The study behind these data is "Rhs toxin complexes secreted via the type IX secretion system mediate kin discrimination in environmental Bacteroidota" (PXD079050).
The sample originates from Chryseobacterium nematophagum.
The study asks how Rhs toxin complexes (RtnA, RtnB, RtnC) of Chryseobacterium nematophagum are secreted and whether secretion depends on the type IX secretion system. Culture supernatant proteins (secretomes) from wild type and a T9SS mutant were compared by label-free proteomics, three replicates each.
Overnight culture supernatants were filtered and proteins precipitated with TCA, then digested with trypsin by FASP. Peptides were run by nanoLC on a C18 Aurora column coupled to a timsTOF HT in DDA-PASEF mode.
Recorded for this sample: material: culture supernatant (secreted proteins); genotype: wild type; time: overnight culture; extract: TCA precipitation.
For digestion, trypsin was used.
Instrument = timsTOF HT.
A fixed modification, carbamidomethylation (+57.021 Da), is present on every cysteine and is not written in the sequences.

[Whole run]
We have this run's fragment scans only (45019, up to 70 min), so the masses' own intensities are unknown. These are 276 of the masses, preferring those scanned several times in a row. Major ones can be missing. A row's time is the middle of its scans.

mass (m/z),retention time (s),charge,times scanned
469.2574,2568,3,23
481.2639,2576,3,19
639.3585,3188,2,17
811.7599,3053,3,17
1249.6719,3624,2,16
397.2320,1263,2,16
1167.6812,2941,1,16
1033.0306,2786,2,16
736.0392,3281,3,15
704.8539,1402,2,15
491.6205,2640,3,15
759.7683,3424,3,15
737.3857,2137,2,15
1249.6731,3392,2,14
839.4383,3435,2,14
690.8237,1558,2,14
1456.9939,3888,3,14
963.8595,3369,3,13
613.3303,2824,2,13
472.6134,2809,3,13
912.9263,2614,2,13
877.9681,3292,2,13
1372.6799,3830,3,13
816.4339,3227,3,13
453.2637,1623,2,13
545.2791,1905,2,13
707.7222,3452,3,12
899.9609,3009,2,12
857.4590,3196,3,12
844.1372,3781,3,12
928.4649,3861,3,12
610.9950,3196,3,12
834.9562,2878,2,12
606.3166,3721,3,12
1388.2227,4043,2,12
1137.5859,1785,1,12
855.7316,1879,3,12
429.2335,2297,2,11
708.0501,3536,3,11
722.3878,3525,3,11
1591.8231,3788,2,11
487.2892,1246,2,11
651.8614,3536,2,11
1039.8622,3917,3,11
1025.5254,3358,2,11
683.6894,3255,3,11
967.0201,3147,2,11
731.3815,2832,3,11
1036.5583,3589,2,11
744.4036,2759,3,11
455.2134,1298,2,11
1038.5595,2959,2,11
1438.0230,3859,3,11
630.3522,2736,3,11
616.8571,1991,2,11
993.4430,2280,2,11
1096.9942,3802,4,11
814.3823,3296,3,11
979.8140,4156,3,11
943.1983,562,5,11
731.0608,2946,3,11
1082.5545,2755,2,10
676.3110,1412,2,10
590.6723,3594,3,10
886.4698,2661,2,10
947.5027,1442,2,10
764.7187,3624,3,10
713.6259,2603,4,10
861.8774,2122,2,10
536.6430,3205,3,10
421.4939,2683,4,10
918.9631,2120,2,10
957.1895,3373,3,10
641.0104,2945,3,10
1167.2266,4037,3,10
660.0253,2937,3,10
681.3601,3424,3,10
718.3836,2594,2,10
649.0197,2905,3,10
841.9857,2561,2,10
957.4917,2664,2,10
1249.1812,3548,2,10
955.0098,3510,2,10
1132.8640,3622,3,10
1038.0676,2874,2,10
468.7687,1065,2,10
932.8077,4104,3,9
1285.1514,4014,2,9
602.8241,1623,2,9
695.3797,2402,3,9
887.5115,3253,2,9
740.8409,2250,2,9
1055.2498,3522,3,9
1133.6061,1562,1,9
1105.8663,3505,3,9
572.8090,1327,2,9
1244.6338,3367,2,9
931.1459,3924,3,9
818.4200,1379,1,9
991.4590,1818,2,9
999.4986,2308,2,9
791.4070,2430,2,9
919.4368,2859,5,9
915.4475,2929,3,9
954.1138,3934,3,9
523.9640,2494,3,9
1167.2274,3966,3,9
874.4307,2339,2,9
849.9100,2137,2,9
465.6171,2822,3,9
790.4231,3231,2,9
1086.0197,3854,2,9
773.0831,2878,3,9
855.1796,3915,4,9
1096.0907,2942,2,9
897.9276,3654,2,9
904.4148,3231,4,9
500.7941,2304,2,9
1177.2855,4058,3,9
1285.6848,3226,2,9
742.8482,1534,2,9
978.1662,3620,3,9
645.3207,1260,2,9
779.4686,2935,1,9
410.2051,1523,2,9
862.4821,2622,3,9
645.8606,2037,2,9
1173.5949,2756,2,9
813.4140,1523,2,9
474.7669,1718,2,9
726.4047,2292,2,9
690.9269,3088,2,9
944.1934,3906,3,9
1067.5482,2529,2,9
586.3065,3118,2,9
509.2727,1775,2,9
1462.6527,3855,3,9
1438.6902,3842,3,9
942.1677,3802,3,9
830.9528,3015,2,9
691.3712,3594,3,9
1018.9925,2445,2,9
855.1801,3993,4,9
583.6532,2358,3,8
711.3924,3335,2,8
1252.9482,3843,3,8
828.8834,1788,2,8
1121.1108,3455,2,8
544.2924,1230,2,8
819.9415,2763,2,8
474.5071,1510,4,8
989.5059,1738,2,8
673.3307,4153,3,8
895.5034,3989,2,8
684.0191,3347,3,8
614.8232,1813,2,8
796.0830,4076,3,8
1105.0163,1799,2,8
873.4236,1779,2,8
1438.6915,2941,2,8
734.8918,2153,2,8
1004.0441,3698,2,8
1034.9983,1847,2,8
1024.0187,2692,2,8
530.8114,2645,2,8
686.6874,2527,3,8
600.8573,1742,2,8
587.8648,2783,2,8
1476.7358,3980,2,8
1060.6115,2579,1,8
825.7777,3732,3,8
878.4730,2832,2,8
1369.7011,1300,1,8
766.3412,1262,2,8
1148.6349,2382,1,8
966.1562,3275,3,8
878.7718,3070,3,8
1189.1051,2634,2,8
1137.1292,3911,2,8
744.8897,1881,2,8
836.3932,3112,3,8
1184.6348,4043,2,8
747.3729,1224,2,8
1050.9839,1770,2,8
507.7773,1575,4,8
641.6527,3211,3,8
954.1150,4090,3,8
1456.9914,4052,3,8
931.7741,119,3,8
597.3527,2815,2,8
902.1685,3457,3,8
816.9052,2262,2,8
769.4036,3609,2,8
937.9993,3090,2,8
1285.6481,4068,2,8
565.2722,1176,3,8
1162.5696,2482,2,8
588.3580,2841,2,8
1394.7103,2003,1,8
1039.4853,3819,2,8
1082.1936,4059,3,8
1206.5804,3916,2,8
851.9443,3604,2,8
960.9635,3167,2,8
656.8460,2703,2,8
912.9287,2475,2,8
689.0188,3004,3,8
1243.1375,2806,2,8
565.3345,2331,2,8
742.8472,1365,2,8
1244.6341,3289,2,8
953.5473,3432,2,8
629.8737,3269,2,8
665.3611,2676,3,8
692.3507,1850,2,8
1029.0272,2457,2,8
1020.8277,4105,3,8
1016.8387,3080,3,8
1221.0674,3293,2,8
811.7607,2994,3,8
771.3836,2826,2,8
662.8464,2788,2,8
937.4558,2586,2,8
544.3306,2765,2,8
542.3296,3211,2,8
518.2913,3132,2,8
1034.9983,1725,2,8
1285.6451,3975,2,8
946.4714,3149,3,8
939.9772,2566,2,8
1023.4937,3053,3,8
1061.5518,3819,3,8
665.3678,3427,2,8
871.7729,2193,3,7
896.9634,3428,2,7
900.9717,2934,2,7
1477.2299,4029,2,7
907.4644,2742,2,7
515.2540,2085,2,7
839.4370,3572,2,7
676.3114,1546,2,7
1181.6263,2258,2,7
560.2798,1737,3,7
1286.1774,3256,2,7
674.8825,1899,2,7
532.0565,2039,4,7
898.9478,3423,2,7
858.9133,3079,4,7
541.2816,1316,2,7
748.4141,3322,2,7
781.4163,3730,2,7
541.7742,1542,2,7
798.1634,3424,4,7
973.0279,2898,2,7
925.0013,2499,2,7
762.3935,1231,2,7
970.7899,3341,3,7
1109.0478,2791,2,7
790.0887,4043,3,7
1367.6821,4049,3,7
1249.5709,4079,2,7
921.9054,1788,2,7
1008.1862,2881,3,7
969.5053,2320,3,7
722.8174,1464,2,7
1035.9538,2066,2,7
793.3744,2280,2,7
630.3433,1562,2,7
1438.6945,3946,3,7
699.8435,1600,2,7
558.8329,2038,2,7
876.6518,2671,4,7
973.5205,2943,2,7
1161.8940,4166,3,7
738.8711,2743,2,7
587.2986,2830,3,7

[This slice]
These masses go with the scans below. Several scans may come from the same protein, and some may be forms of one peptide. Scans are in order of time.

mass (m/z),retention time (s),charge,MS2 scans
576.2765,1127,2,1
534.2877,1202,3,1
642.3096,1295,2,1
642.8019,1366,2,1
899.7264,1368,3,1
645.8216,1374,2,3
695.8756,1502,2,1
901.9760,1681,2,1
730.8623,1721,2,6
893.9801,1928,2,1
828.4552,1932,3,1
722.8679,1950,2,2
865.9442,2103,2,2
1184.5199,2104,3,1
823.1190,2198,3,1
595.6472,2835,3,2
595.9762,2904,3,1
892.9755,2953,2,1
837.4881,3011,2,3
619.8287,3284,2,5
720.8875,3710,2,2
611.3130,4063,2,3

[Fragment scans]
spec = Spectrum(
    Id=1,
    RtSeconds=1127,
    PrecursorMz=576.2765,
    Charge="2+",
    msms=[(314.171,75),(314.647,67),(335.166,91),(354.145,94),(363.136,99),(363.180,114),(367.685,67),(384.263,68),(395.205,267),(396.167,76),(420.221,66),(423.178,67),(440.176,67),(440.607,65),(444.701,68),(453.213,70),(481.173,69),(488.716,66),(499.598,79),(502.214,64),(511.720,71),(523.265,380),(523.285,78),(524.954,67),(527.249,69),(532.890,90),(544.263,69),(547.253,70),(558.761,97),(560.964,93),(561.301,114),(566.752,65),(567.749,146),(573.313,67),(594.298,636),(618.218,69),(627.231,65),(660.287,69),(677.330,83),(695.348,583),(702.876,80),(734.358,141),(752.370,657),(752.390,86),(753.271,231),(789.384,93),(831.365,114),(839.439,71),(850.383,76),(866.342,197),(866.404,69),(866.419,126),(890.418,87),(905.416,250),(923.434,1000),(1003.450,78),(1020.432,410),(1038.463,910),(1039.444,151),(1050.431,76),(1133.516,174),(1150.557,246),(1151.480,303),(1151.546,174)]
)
Rank 1: IDGNGTAQYGR (99%)
Protein: L-type lectin-like domain-containing protein (D1632_03295, A0A3M7LEM8)
What each peak is:
395.205,y3
523.265,y4
594.298,y5
695.348,y6
752.370,y7
866.419,y8
923.434,y9
1038.463,y10
734.358,y7-H2O
367.685,y7-H2O++
905.416,y9-H2O
453.213,y9-H2O++
440.176,b5-NH3
1151.546,parent

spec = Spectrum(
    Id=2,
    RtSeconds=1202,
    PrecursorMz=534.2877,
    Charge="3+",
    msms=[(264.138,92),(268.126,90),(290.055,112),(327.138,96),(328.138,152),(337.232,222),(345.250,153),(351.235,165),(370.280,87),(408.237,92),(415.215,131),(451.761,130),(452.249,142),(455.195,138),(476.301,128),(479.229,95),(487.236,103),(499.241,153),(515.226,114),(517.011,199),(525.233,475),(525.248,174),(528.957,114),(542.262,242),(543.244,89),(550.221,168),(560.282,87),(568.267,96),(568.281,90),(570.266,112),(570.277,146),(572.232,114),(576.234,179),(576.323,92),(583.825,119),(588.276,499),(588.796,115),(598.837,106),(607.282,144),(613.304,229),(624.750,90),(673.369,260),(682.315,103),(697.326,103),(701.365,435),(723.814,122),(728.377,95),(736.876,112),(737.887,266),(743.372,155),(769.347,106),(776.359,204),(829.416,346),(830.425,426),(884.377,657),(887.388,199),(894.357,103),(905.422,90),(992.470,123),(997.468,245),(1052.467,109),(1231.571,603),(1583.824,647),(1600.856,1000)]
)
Rank 1: KKLPHLDSYNETR (99%)
Protein: DegT/DnrJ/EryC1/StrS family aminotransferase (D1632_09295, A0A3M7LB74)
What each peak is:
682.315,y5
769.347,y6
884.377,y7
997.468,y8
499.241,y8++
1231.571,y10
736.876,y12++
370.280,b3
607.282,y10-H2O++
728.377,y12-NH3++
408.237,b7-NH3++
451.761,b8-NH3++
476.301,internal KLPH

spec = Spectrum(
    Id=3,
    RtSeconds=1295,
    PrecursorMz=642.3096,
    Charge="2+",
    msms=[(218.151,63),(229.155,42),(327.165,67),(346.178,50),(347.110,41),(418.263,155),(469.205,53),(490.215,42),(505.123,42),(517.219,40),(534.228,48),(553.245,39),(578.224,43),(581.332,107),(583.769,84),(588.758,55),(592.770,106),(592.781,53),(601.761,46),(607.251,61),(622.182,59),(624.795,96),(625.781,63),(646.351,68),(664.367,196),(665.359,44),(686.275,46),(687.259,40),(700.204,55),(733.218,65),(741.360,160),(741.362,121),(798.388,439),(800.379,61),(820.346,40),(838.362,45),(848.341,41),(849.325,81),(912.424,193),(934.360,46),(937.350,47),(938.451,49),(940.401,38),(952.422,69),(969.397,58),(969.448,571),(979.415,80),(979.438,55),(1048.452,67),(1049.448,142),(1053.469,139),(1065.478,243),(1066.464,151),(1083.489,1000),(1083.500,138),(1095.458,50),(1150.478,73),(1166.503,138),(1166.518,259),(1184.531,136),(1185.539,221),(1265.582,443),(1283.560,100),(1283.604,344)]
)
Rank 1: VTNGNGCYSIAK (99%)
Protein: L-type lectin-like domain-containing protein (D1632_03295, A0A3M7LEM8)
What each peak is:
218.151,y2
418.263,y4
581.332,y5
741.360,y6
798.388,y7
912.424,y8
969.448,y9
1083.489,y10
1184.531,y11
592.770,y11++
1066.464,b10
952.422,y9-NH3
1065.478,y10-H2O
1166.518,y11-H2O
583.769,y11-H2O++
469.205,b5-NH3
848.341,b8-H2O
849.325,b8-NH3
1048.452,b10-H2O
1049.448,b10-NH3
1283.604,parent

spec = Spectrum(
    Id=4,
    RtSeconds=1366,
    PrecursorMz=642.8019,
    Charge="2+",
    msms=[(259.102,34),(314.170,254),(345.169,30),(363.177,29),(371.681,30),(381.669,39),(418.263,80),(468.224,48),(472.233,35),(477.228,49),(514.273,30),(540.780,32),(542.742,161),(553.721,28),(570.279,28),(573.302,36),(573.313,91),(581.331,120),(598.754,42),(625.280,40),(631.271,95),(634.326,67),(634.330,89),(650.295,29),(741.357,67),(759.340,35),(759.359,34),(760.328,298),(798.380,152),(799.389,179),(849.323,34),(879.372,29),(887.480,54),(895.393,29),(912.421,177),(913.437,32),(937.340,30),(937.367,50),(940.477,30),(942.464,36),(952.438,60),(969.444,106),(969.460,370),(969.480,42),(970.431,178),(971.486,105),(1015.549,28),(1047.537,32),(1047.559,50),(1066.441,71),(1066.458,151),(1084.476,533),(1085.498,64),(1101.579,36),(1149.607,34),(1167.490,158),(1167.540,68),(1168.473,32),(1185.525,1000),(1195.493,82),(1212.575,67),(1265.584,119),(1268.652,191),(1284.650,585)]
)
Against scan 3, this peptide measures about 0.98 Da heavier. The peaks in common include that scan's y4, y5, y6, y7, y8 and y9. Moved by the same mass: scan 3's y10 to 1084.476, y11 to 1185.525.
Rank 1: VTN(+0.98)GNGCYSIAK (95%)
Protein: L-type lectin-like domain-containing protein (D1632_03295, A0A3M7LEM8)
What each peak is:
418.263,y4
581.331,y5
741.357,y6
798.380,y7
912.421,y8
969.444,y9
1084.476,y10
542.742,y10++
1185.525,y11
895.393,y8-NH3
952.438,y9-NH3
1066.458,y10-H2O
1167.490,y11-H2O
1168.473,y11-NH3
849.323,b8-H2O
937.340,b9-NH3

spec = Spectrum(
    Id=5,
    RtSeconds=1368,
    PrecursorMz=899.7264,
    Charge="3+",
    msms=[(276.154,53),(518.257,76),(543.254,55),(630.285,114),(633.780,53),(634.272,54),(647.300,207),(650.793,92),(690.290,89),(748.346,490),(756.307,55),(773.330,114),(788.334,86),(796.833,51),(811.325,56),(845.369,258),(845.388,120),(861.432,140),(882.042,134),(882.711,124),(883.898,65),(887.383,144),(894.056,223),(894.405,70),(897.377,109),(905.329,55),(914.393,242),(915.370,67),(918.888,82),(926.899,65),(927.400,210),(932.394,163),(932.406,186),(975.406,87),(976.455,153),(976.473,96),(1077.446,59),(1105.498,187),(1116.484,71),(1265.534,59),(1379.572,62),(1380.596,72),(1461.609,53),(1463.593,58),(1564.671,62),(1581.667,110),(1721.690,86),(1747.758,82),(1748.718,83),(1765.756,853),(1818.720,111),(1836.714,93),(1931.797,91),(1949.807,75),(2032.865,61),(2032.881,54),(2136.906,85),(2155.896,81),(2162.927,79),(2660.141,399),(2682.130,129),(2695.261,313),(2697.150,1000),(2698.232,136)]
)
Rank 1: INNNSSGSASPSTTNCEDITENQEK (99%)
Protein: Streptolysin O (D1632_04105, A0A3M7LGB3)
What each peak is:
276.154,y2
518.257,y4
647.300,y5
748.346,y6
861.432,y7
976.455,y8
1105.498,y9
1265.534,y10
1379.572,y11
690.290,y11++
1581.667,y13
1765.756,y15
926.899,y16++
543.254,b5
630.285,b6
845.369,b9
932.406,b10
1116.484,b12
1721.690,b17
1836.714,b18
1949.807,b19
1463.593,y12-NH3
1747.758,y15-H2O
1748.718,y15-NH3
2136.906,y20-H2O
914.393,b10-H2O
915.370,b10-NH3
1818.720,b18-H2O
1931.797,b19-H2O
2032.865,b20-H2O
894.056,parent-NH3+++
2697.150,parent

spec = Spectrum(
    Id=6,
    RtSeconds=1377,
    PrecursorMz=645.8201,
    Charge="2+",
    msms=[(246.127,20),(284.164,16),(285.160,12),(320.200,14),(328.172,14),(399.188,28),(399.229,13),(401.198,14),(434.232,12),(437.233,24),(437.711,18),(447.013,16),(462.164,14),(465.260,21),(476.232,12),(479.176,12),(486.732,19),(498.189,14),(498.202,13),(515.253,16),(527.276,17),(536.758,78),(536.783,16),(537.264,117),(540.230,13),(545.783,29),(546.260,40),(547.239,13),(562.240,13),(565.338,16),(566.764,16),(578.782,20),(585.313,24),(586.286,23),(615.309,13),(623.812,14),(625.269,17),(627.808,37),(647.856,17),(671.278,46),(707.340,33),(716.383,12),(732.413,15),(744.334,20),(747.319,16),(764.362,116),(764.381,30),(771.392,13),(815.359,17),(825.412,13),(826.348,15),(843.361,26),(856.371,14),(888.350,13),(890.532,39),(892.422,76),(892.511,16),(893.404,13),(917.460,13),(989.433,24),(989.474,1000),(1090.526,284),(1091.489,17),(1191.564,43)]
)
Rank 1: VTTPQGCIDTAK (99%)
Protein: L-type lectin-like domain-containing protein (D1632_03295, A0A3M7LEM8)
What each peak is:
434.232,y4
707.340,y6
764.362,y7
892.422,y8
989.474,y9
1090.526,y10
1191.564,y11
399.229,b4
527.276,b5
744.334,b7
437.711,y8-H2O++
486.732,y9-NH3++
536.758,y10-H2O++
284.164,b3-H2O
671.278,internal PQGCID

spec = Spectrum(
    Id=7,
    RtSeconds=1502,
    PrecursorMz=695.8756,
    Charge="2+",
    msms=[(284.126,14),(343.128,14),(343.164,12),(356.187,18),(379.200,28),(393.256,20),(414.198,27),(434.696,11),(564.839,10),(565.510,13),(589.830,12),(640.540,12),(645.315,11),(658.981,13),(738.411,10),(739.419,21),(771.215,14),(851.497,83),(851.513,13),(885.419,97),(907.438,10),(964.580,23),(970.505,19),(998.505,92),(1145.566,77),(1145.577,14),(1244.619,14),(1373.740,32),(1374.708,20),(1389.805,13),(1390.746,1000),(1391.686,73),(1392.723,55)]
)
Rank 1: NVTRGDNQIFVK (90%)
Protein: L-type lectin-like domain-containing protein (D1632_03295, A0A3M7LEM8)
What each peak is:
393.256,y3
885.419,b8
998.505,b9
1145.566,b10
1244.619,b11
434.696,b8-NH3++
970.505,a9
1390.746,parent

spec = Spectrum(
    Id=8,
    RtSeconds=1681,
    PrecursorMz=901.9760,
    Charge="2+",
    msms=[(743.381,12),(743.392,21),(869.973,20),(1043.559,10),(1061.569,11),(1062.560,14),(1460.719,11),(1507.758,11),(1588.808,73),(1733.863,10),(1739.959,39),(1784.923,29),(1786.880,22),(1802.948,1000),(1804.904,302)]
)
Rank 1: TIKTGQM(+15.99)ATIPIGDQGR (60%); other (40%)
Protein: Streptolysin O (D1632_04105, A0A3M7LGB3), if the peptide is right
What each peak is:
1460.719,y14
1588.808,y15
1061.569,b10
1043.559,b10-H2O
869.973,parent-CH4SO++
1802.948,parent

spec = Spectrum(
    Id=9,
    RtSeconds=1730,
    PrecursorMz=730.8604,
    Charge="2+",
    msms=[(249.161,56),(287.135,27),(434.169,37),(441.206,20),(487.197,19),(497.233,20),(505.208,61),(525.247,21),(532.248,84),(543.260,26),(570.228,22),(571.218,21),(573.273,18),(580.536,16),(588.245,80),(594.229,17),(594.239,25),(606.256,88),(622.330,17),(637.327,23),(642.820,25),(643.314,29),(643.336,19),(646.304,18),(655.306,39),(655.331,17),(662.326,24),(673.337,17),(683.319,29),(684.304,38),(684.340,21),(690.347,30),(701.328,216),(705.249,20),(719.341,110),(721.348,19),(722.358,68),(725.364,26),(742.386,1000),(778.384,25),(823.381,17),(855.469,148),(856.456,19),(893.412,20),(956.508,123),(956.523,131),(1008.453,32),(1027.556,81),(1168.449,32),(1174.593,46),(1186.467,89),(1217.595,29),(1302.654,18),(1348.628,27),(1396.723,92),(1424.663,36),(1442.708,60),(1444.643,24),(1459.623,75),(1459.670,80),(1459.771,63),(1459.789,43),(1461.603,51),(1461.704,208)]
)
Rank 1: TGQM(+15.99)ATIPIGDQGR (99%)
Protein: Streptolysin O (D1632_04105, A0A3M7LGB3)
What each peak is:
532.248,y5
742.386,y7
855.469,y8
956.523,y9
1027.556,y10
1174.593,y11
1302.654,y12
287.135,b3
434.169,b4
505.208,b5
606.256,b6
719.341,b7
725.364,y7-NH3
642.820,y12-H2O++
643.314,y12-NH3++
487.197,b5-H2O
588.245,b6-H2O
701.328,b7-H2O

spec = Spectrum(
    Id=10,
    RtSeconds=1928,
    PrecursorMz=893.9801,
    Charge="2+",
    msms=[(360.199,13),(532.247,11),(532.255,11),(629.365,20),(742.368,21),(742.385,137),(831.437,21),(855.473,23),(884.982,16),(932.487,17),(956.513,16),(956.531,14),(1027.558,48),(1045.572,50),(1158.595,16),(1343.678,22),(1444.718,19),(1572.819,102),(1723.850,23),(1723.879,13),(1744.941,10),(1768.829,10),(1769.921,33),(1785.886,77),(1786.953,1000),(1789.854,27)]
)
Relative to scan 9, this peptide measures about 326.24 Da heavier. The peaks in common include scan 9's y5, y7, y8, y9 and y10. Shifted by that mass: scan 9's b5 to 831.437 (b8 here), b6 to 932.487 (b9 here), b7 to 1045.572 (b10 here).
Rank 1: TIKTGQMATIPIGDQGR (99%)
Protein: Streptolysin O (D1632_04105, A0A3M7LGB3)
What each peak is:
360.199,y3
532.247,y5
742.385,y7
855.473,y8
956.513,y9
1027.558,y10
1158.595,y11
1343.678,y13
1444.718,y14
1572.819,y15
629.365,b6
831.437,b8
932.487,b9
1045.572,b10
884.982,parent-H2O++
1786.953,parent

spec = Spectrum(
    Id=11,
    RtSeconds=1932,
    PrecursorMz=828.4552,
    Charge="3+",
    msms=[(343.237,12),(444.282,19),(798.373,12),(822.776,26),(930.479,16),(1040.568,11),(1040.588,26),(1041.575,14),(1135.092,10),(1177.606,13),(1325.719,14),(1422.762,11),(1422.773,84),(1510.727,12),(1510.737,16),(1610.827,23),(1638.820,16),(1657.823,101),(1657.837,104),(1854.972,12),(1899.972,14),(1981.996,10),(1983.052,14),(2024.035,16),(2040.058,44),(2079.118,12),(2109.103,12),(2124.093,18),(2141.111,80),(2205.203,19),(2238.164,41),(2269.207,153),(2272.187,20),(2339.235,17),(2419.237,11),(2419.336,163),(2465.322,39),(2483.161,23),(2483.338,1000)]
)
Relative to scan 10, the neutral mass is about 696.40 Da heavier. Moved by the same mass: scan 10's y11 to 1854.972 (y17 here), y13 to 2040.058 (y19 here), y14 to 2141.111 (y20 here), y15 to 2269.207 (y21 here).
Rank 1: TIKTGQM(+15.99)ATIPIGDQGRNPIEVK (90%)
Protein: Streptolysin O (D1632_04105, A0A3M7LGB3)
What each peak is:
1040.588,y9
1325.719,y12
1422.773,y13
1854.972,y17
1983.052,y18
2040.058,y19
2141.111,y20
2269.207,y21
1135.092,y21++
343.237,b3
444.282,b4
2109.103,b20
2238.164,b21
2124.093,y20-NH3
2205.203,y21-CH4SO
930.479,b9-H2O
1610.827,b16-H2O
822.776,parent-NH3+++
2483.338,parent

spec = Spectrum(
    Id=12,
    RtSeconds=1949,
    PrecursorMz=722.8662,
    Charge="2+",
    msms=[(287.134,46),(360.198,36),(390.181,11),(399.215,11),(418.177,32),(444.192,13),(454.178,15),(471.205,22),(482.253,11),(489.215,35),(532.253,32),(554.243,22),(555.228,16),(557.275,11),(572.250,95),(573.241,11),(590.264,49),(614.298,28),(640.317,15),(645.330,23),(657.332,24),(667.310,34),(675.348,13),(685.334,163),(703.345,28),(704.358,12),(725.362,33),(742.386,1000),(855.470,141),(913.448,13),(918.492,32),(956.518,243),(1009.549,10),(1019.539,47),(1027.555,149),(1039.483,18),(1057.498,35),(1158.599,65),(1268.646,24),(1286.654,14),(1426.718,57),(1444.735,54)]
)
Compared with scan 9, this peptide measures about 15.99 Da lighter. The peaks in common include scan 9's b3, y5, y7, y8, y9 and y10. Moved by the same mass: that scan's b4 to 418.177, b5 to 489.215, b6 to 590.264, b7 to 703.345, y11 to 1158.599.
Rank 1: TGQMATIPIGDQGR (99%)
Protein: Streptolysin O (D1632_04105, A0A3M7LGB3)
What each peak is:
360.198,y3
532.253,y5
645.330,y6
742.386,y7
855.470,y8
956.518,y9
1027.555,y10
1158.599,y11
1286.654,y12
287.134,b3
418.177,b4
489.215,b5
590.264,b6
703.345,b7
725.362,y7-NH3
1009.549,y10-H2O
1268.646,y12-H2O
471.205,b5-H2O
572.250,b6-H2O
573.241,b6-NH3
685.334,b7-H2O
390.181,a4
675.348,a7

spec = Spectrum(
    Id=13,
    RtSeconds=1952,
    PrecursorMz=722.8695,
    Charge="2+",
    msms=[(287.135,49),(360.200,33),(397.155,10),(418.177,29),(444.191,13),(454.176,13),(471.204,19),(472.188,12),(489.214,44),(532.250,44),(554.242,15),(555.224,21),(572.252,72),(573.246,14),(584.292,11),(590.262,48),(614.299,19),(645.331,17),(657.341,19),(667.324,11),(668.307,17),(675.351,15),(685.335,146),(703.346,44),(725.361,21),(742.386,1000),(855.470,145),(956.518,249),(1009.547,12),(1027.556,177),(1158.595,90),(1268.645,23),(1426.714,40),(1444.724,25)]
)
The same precursor as scan 12 and at about the same time. Shared peaks include scan 12's y3, y5, y6, y7, y8, y9, y10 and y11.
Rank 1: TGQMATIPIGDQGR (99%)
Protein: Streptolysin O (D1632_04105, A0A3M7LGB3)
What each peak is:
360.200,y3
532.250,y5
645.331,y6
742.386,y7
855.470,y8
956.518,y9
1027.556,y10
1158.595,y11
287.135,b3
418.177,b4
489.214,b5
590.262,b6
703.346,b7
725.361,y7-NH3
1009.547,y10-H2O
1268.645,y12-H2O
471.204,b5-H2O
472.188,b5-NH3
572.252,b6-H2O
685.335,b7-H2O
675.351,a7
1444.724,parent

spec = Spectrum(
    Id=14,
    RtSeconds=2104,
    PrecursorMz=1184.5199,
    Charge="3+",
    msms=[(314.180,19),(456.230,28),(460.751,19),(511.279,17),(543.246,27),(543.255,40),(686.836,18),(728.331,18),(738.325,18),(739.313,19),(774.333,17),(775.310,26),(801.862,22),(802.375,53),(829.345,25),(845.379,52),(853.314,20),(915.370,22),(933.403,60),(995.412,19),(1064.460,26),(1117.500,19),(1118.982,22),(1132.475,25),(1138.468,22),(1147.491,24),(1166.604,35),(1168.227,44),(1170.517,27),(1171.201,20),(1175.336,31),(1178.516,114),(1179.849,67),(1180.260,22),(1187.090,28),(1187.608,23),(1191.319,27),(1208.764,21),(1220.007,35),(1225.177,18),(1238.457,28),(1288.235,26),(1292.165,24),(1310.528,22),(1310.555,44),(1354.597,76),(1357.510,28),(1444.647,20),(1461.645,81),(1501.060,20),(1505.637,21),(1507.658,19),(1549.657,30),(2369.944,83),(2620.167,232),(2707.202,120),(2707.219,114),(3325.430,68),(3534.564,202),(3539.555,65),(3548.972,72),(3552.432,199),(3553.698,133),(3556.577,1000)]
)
Compared with scan 5, this peptide measures about 854.38 Da heavier. The peaks in common include scan 5's b5 and b9. Shifted by that mass, divided by the ion's charge: scan 5's y11++ to 1117.500 (y18++ here), y15 to 2620.167 (y22 here).
Rank 1: INNNSSGSASPSTTNCEDITENQEKTFDSFTR (90%)
Protein: Streptolysin O (D1632_04105, A0A3M7LGB3)
What each peak is:
686.836,y11++
801.862,y13++
1117.500,y18++
2620.167,y22
1310.555,y22++
2707.202,y23
1461.645,y26++
456.230,b4
543.255,b5
774.333,b8
845.379,b9
915.370,b10-NH3
314.180,a3
1178.516,parent-H2O+++

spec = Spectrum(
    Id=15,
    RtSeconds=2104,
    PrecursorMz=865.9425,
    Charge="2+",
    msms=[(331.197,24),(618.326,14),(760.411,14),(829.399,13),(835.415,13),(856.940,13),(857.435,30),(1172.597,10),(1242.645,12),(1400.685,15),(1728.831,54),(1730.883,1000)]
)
Rank 1: KAGTMATVGTTSFFPSK (60%); other (40%)
Protein: DegT/DnrJ/EryC1/StrS family aminotransferase (D1632_09295, A0A3M7LB74), if the peptide is right
What each peak is:
331.197,y3
1242.645,y12
760.411,b8
1400.685,b14
856.940,parent-H2O++
857.435,parent-NH3++
1730.883,parent

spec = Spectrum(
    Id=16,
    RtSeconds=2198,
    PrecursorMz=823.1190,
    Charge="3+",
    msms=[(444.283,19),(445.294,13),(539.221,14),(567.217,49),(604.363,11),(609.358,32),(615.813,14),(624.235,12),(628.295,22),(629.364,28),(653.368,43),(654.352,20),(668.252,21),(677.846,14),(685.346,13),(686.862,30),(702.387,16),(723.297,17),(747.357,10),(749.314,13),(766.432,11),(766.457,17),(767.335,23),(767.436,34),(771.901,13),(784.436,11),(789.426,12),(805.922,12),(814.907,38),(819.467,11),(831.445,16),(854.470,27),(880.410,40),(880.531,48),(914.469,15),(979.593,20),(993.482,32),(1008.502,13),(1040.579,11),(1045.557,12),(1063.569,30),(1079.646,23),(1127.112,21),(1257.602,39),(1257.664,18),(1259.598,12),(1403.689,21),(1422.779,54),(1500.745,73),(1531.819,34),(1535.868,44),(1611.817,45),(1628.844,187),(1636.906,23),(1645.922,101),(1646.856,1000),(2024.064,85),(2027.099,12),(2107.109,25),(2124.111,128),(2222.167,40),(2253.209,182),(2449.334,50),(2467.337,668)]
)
Relative to scan 11, the neutral mass is about 16.01 Da lighter. Recurring here: that scan's b4, y9 and y13. Shifted by that mass, divided by the ion's charge: that scan's b21 to 2222.167, y19 to 2024.064, y21 to 2253.209, y21++ to 1127.112.
Rank 1: TIKTGQMATIPIGDQGRNPIEVK (90%)
Protein: Streptolysin O (D1632_04105, A0A3M7LGB3)
What each peak is:
1040.579,y9
1422.779,y13
1535.868,y14
1636.906,y15
854.470,y16++
2024.064,y19
2253.209,y21
1127.112,y21++
444.283,b4
629.364,b6
831.445,b8
1045.557,b10
2222.167,b21
654.352,y12-H2O++
2107.109,y20-H2O
914.469,b9-H2O
2467.337,parent

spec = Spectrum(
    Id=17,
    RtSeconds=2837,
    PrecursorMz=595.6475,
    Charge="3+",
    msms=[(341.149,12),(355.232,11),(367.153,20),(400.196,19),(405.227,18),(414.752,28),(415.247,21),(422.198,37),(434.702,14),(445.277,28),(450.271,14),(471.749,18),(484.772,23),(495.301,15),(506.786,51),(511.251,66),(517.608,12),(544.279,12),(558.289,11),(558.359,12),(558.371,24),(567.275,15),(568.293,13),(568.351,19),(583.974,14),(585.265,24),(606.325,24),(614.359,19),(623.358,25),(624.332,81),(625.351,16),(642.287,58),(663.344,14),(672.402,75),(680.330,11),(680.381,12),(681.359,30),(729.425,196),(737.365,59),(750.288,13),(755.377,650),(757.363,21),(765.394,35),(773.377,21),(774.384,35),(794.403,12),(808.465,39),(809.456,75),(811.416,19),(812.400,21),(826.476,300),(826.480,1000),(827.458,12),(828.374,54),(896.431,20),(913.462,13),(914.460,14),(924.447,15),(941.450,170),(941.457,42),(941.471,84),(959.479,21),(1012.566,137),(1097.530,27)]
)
Rank 1: LGTGAELMWPGNIIQGK (90%)
Protein: Streptolysin O (D1632_04105, A0A3M7LGB3)
What each peak is:
445.277,y4
558.359,y5
672.402,y6
729.425,y7
826.480,y8
1012.566,y9
506.786,y9++
773.377,b8
959.479,b9
809.456,y8-NH3
405.227,y8-NH3++
511.251,b6-H2O
624.332,b7-H2O
755.377,b8-H2O
941.457,b9-H2O
355.232,internal IIQ

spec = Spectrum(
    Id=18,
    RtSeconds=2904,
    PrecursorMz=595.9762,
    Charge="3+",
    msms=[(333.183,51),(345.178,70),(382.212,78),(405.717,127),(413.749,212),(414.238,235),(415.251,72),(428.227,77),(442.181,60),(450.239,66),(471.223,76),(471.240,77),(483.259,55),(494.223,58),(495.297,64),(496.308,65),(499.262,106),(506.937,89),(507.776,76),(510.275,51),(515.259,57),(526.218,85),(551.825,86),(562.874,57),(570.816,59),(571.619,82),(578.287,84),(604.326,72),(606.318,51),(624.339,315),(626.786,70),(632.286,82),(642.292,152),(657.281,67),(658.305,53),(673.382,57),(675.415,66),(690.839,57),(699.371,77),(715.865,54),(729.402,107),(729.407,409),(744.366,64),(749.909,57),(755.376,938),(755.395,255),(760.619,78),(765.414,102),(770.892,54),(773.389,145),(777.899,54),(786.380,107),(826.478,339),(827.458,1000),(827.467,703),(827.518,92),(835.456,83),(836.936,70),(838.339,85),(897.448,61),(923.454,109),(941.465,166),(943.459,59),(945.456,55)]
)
Rank 1: LGTGAELMWPGNIIQ(+0.98)GK (35%); other (65%)
Protein: Streptolysin O (D1632_04105, A0A3M7LGB3), if the peptide is right
What each peak is:
333.183,y3
673.382,y6
827.458,y8
414.238,y8++
836.936,y16++
773.389,b8
405.717,y8-NH3++
382.212,b5-H2O
624.339,b7-H2O
755.376,b8-H2O
941.465,b9-H2O
495.297,internal PGNII

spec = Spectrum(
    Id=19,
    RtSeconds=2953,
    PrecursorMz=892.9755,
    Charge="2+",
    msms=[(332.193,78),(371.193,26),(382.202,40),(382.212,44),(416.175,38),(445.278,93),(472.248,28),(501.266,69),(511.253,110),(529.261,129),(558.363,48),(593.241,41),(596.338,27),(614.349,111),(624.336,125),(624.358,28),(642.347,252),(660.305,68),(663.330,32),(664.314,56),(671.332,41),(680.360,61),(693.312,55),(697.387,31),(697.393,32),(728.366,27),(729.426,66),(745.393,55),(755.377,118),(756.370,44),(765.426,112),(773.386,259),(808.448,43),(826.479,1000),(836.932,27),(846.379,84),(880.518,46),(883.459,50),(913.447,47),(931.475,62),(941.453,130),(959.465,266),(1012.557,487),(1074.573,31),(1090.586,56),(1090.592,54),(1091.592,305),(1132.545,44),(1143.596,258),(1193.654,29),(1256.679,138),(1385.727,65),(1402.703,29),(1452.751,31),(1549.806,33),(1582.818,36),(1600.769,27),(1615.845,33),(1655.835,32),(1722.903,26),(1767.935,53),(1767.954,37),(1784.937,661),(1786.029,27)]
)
The same neutral mass as scan 17, at another charge, but 2 min later. Shared peaks include that scan's b8, b9, y4, y5, y7, y8 and y9.
Rank 1: LGTGAELMWPGNIIQGK (99%)
Protein: Streptolysin O (D1632_04105, A0A3M7LGB3)
What each peak is:
332.193,y3
445.278,y4
558.363,y5
729.426,y7
826.479,y8
1012.557,y9
1143.596,y10
1256.679,y11
1385.727,y12
529.261,b6
642.347,b7
773.386,b8
959.465,b9
382.212,b5-H2O
511.253,b6-H2O
624.336,b7-H2O
755.377,b8-H2O
941.453,b9-H2O
501.266,a6
614.349,a7
745.393,a8
931.475,a9
1784.937,parent
371.193,internal GAEL

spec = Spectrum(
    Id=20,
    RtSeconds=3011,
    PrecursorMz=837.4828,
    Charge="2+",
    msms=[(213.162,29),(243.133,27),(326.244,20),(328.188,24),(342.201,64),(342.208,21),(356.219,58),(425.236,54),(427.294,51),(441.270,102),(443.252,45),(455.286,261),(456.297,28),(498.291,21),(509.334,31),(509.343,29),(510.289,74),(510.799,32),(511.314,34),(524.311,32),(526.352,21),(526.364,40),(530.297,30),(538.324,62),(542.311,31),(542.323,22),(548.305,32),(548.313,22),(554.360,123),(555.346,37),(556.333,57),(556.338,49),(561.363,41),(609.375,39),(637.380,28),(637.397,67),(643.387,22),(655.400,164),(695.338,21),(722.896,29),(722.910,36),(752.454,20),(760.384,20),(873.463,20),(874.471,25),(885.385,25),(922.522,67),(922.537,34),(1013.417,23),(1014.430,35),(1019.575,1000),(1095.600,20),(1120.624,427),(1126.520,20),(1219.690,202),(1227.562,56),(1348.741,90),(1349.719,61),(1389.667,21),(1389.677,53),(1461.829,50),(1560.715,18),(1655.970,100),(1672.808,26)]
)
Rank 1: VILEVTPPTYSTLLK (90%)
Protein: L-type lectin-like domain-containing protein (D1632_03295, A0A3M7LEM8)
What each peak is:
561.363,y5
922.522,y8
1019.575,y9
510.289,y9++
1120.624,y10
1219.690,y11
1348.741,y12
1461.829,y13
213.162,b2
326.244,b3
455.286,b4
554.360,b5
655.400,b6
752.454,b7
722.896,y13-NH3++
637.397,b6-H2O
1095.600,b10-H2O
427.294,a4
243.133,internal LE
342.201,internal LEV
356.219,internal ILE
443.252,internal LEVT
Another precursor seems to contribute: IGYLTLEEMDGTFGK, 2+, precursor 837.41. Ions: b5 548.305, y9 1013.417, y11 1227.562, y14 1560.715

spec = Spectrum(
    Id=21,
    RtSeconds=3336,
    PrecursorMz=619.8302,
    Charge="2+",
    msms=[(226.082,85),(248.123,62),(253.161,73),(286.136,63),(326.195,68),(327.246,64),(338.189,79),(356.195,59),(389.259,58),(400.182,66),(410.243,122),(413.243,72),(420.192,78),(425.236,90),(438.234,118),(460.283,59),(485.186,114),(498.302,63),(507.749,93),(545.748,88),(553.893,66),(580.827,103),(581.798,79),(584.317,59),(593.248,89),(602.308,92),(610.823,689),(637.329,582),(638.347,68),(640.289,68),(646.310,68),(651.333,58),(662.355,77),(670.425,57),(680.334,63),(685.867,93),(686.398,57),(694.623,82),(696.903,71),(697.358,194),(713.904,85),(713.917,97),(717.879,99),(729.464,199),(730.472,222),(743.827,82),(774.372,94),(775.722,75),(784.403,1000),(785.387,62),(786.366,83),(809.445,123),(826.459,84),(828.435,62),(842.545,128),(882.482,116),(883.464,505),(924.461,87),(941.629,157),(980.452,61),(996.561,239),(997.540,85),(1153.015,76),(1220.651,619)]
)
Rank 1: QNLVFSIFDR (90%)
Protein: L-type lectin-like domain-containing protein (D1632_03295, A0A3M7LEM8)
What each peak is:
637.329,y5
784.403,y6
883.464,y7
996.561,y8
356.195,b3
420.192,y3-NH3
226.082,b2-NH3
338.189,b3-H2O
438.234,b4-NH3
584.317,b5-H2O
610.823,parent-H2O++

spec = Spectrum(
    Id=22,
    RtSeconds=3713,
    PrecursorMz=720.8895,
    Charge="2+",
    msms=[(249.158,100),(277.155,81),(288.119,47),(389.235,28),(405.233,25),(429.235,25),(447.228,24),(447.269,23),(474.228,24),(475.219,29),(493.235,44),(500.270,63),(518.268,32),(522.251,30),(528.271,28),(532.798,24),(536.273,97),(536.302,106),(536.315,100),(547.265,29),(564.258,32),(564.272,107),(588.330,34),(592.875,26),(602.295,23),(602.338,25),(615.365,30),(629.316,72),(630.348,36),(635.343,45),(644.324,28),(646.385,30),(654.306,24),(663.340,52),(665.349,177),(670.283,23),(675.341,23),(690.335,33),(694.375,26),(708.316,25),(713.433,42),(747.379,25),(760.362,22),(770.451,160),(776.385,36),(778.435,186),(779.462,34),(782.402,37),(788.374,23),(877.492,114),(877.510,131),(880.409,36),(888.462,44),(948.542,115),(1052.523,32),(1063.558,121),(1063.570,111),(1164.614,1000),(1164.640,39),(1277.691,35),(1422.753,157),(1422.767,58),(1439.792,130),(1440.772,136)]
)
Rank 1: YITDAVLEFIEK (99%)
Protein: DegT/DnrJ/EryC1/StrS family aminotransferase (D1632_09295, A0A3M7LB74)
What each peak is:
389.235,y3
536.302,y4
665.349,y5
778.435,y6
877.510,y7
948.542,y8
1063.570,y9
1164.614,y10
1277.691,y11
277.155,b2
493.235,b4
564.272,b5
663.340,b6
1052.523,b9
630.348,y11-H2O++
475.219,b4-H2O
249.158,a2
536.273,a5
635.343,a6
1440.772,parent
288.119,internal TDA

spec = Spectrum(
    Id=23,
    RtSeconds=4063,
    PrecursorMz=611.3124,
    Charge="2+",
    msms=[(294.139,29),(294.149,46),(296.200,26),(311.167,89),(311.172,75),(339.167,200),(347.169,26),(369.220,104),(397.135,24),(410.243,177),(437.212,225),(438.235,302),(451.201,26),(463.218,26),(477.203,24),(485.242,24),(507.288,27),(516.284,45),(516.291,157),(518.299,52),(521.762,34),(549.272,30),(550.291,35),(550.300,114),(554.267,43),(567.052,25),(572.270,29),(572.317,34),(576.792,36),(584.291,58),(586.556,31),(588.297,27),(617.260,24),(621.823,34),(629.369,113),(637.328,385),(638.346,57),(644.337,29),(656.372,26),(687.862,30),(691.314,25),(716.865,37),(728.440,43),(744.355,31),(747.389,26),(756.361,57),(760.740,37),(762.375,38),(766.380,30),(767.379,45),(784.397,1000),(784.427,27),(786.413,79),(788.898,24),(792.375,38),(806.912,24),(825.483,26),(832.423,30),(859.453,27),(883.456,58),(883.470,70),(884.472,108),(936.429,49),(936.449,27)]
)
Compared with scan 21, the neutral mass is about 17.04 Da lighter. Recurring here: that scan's y5, y6 and y7. Shifted by that mass: that scan's b3 to 339.167.
Rank 1: (-17.03)-QNLVFSIFDR (99%)
Protein: L-type lectin-like domain-containing protein (D1632_03295, A0A3M7LEM8)
What each peak is:
437.212,y3
550.300,y4
637.328,y5
784.397,y6
883.470,y7
339.167,b3
438.235,b4
766.380,y6-H2O
767.379,y6-NH3
311.172,a3
410.243,a4
463.218,internal SIFD

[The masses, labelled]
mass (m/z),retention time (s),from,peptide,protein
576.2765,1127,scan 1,IDGNGTAQYGR,L-type lectin-like domain-containing protein (A0A3M7LEM8)
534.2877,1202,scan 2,KKLPHLDSYNETR,DegT/DnrJ/EryC1/StrS family aminotransferase (A0A3M7LB74)
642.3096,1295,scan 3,VTNGNGCYSIAK,L-type lectin-like domain-containing protein (A0A3M7LEM8)
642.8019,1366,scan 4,VTN(+0.98)GNGCYSIAK,L-type lectin-like domain-containing protein (A0A3M7LEM8)
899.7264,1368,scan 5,INNNSSGSASPSTTNCEDITENQEK,Streptolysin O (A0A3M7LGB3)
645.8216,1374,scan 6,VTTPQGCIDTAK,L-type lectin-like domain-containing protein (A0A3M7LEM8)
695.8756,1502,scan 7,NVTRGDNQIFVK,L-type lectin-like domain-containing protein (A0A3M7LEM8)
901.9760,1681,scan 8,TIKTGQM(+15.99)ATIPIGDQGR (uncertain),"Streptolysin O (A0A3M7LGB3), if the peptide is right"
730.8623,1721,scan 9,TGQM(+15.99)ATIPIGDQGR,Streptolysin O (A0A3M7LGB3)
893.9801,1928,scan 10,TIKTGQMATIPIGDQGR,Streptolysin O (A0A3M7LGB3)
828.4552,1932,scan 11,TIKTGQM(+15.99)ATIPIGDQGRNPIEVK,Streptolysin O (A0A3M7LGB3)
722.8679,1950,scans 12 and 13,TGQMATIPIGDQGR,Streptolysin O (A0A3M7LGB3)
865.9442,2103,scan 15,KAGTMATVGTTSFFPSK (uncertain),"DegT/DnrJ/EryC1/StrS family aminotransferase (A0A3M7LB74), if the peptide is right"
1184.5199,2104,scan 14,INNNSSGSASPSTTNCEDITENQEKTFDSFTR,Streptolysin O (A0A3M7LGB3)
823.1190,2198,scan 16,TIKTGQMATIPIGDQGRNPIEVK,Streptolysin O (A0A3M7LGB3)
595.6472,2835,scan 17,LGTGAELMWPGNIIQGK,Streptolysin O (A0A3M7LGB3)
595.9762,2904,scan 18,LGTGAELMWPGNIIQ(+0.98)GK (only a guess),"Streptolysin O (A0A3M7LGB3), if the peptide is right"
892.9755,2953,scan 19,LGTGAELMWPGNIIQGK,Streptolysin O (A0A3M7LGB3)
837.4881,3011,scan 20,VILEVTPPTYSTLLK,L-type lectin-like domain-containing protein (A0A3M7LEM8)
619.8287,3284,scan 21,QNLVFSIFDR,L-type lectin-like domain-containing protein (A0A3M7LEM8)
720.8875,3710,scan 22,YITDAVLEFIEK,DegT/DnrJ/EryC1/StrS family aminotransferase (A0A3M7LB74)
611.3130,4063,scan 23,(-17.03)-QNLVFSIFDR,L-type lectin-like domain-containing protein (A0A3M7LEM8)

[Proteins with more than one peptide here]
- Scans 1, 3, 4, 6, 7, 20, 21 and 23: 6 peptides of L-type lectin-like domain-containing protein (D1632_03295, A0A3M7LEM8). These scans cover residues 85-95, 415-426, 504-530, 633-644 and 685-694 of its 752 residues.
- Scans 2 and 22: 2 peptides of DegT/DnrJ/EryC1/StrS family aminotransferase (D1632_09295, A0A3M7LB74). These scans cover residues 247-259 and 364-375 of its 375 residues. Scan 15 may belong here too.
- Scans 5, 9, 10, 11, 12, 13, 14, 16, 17 and 19: 6 peptides of Streptolysin O (D1632_04105, A0A3M7LGB3). These scans cover residues 52-123 of its 531 residues. Scans 8 and 18 may belong here too.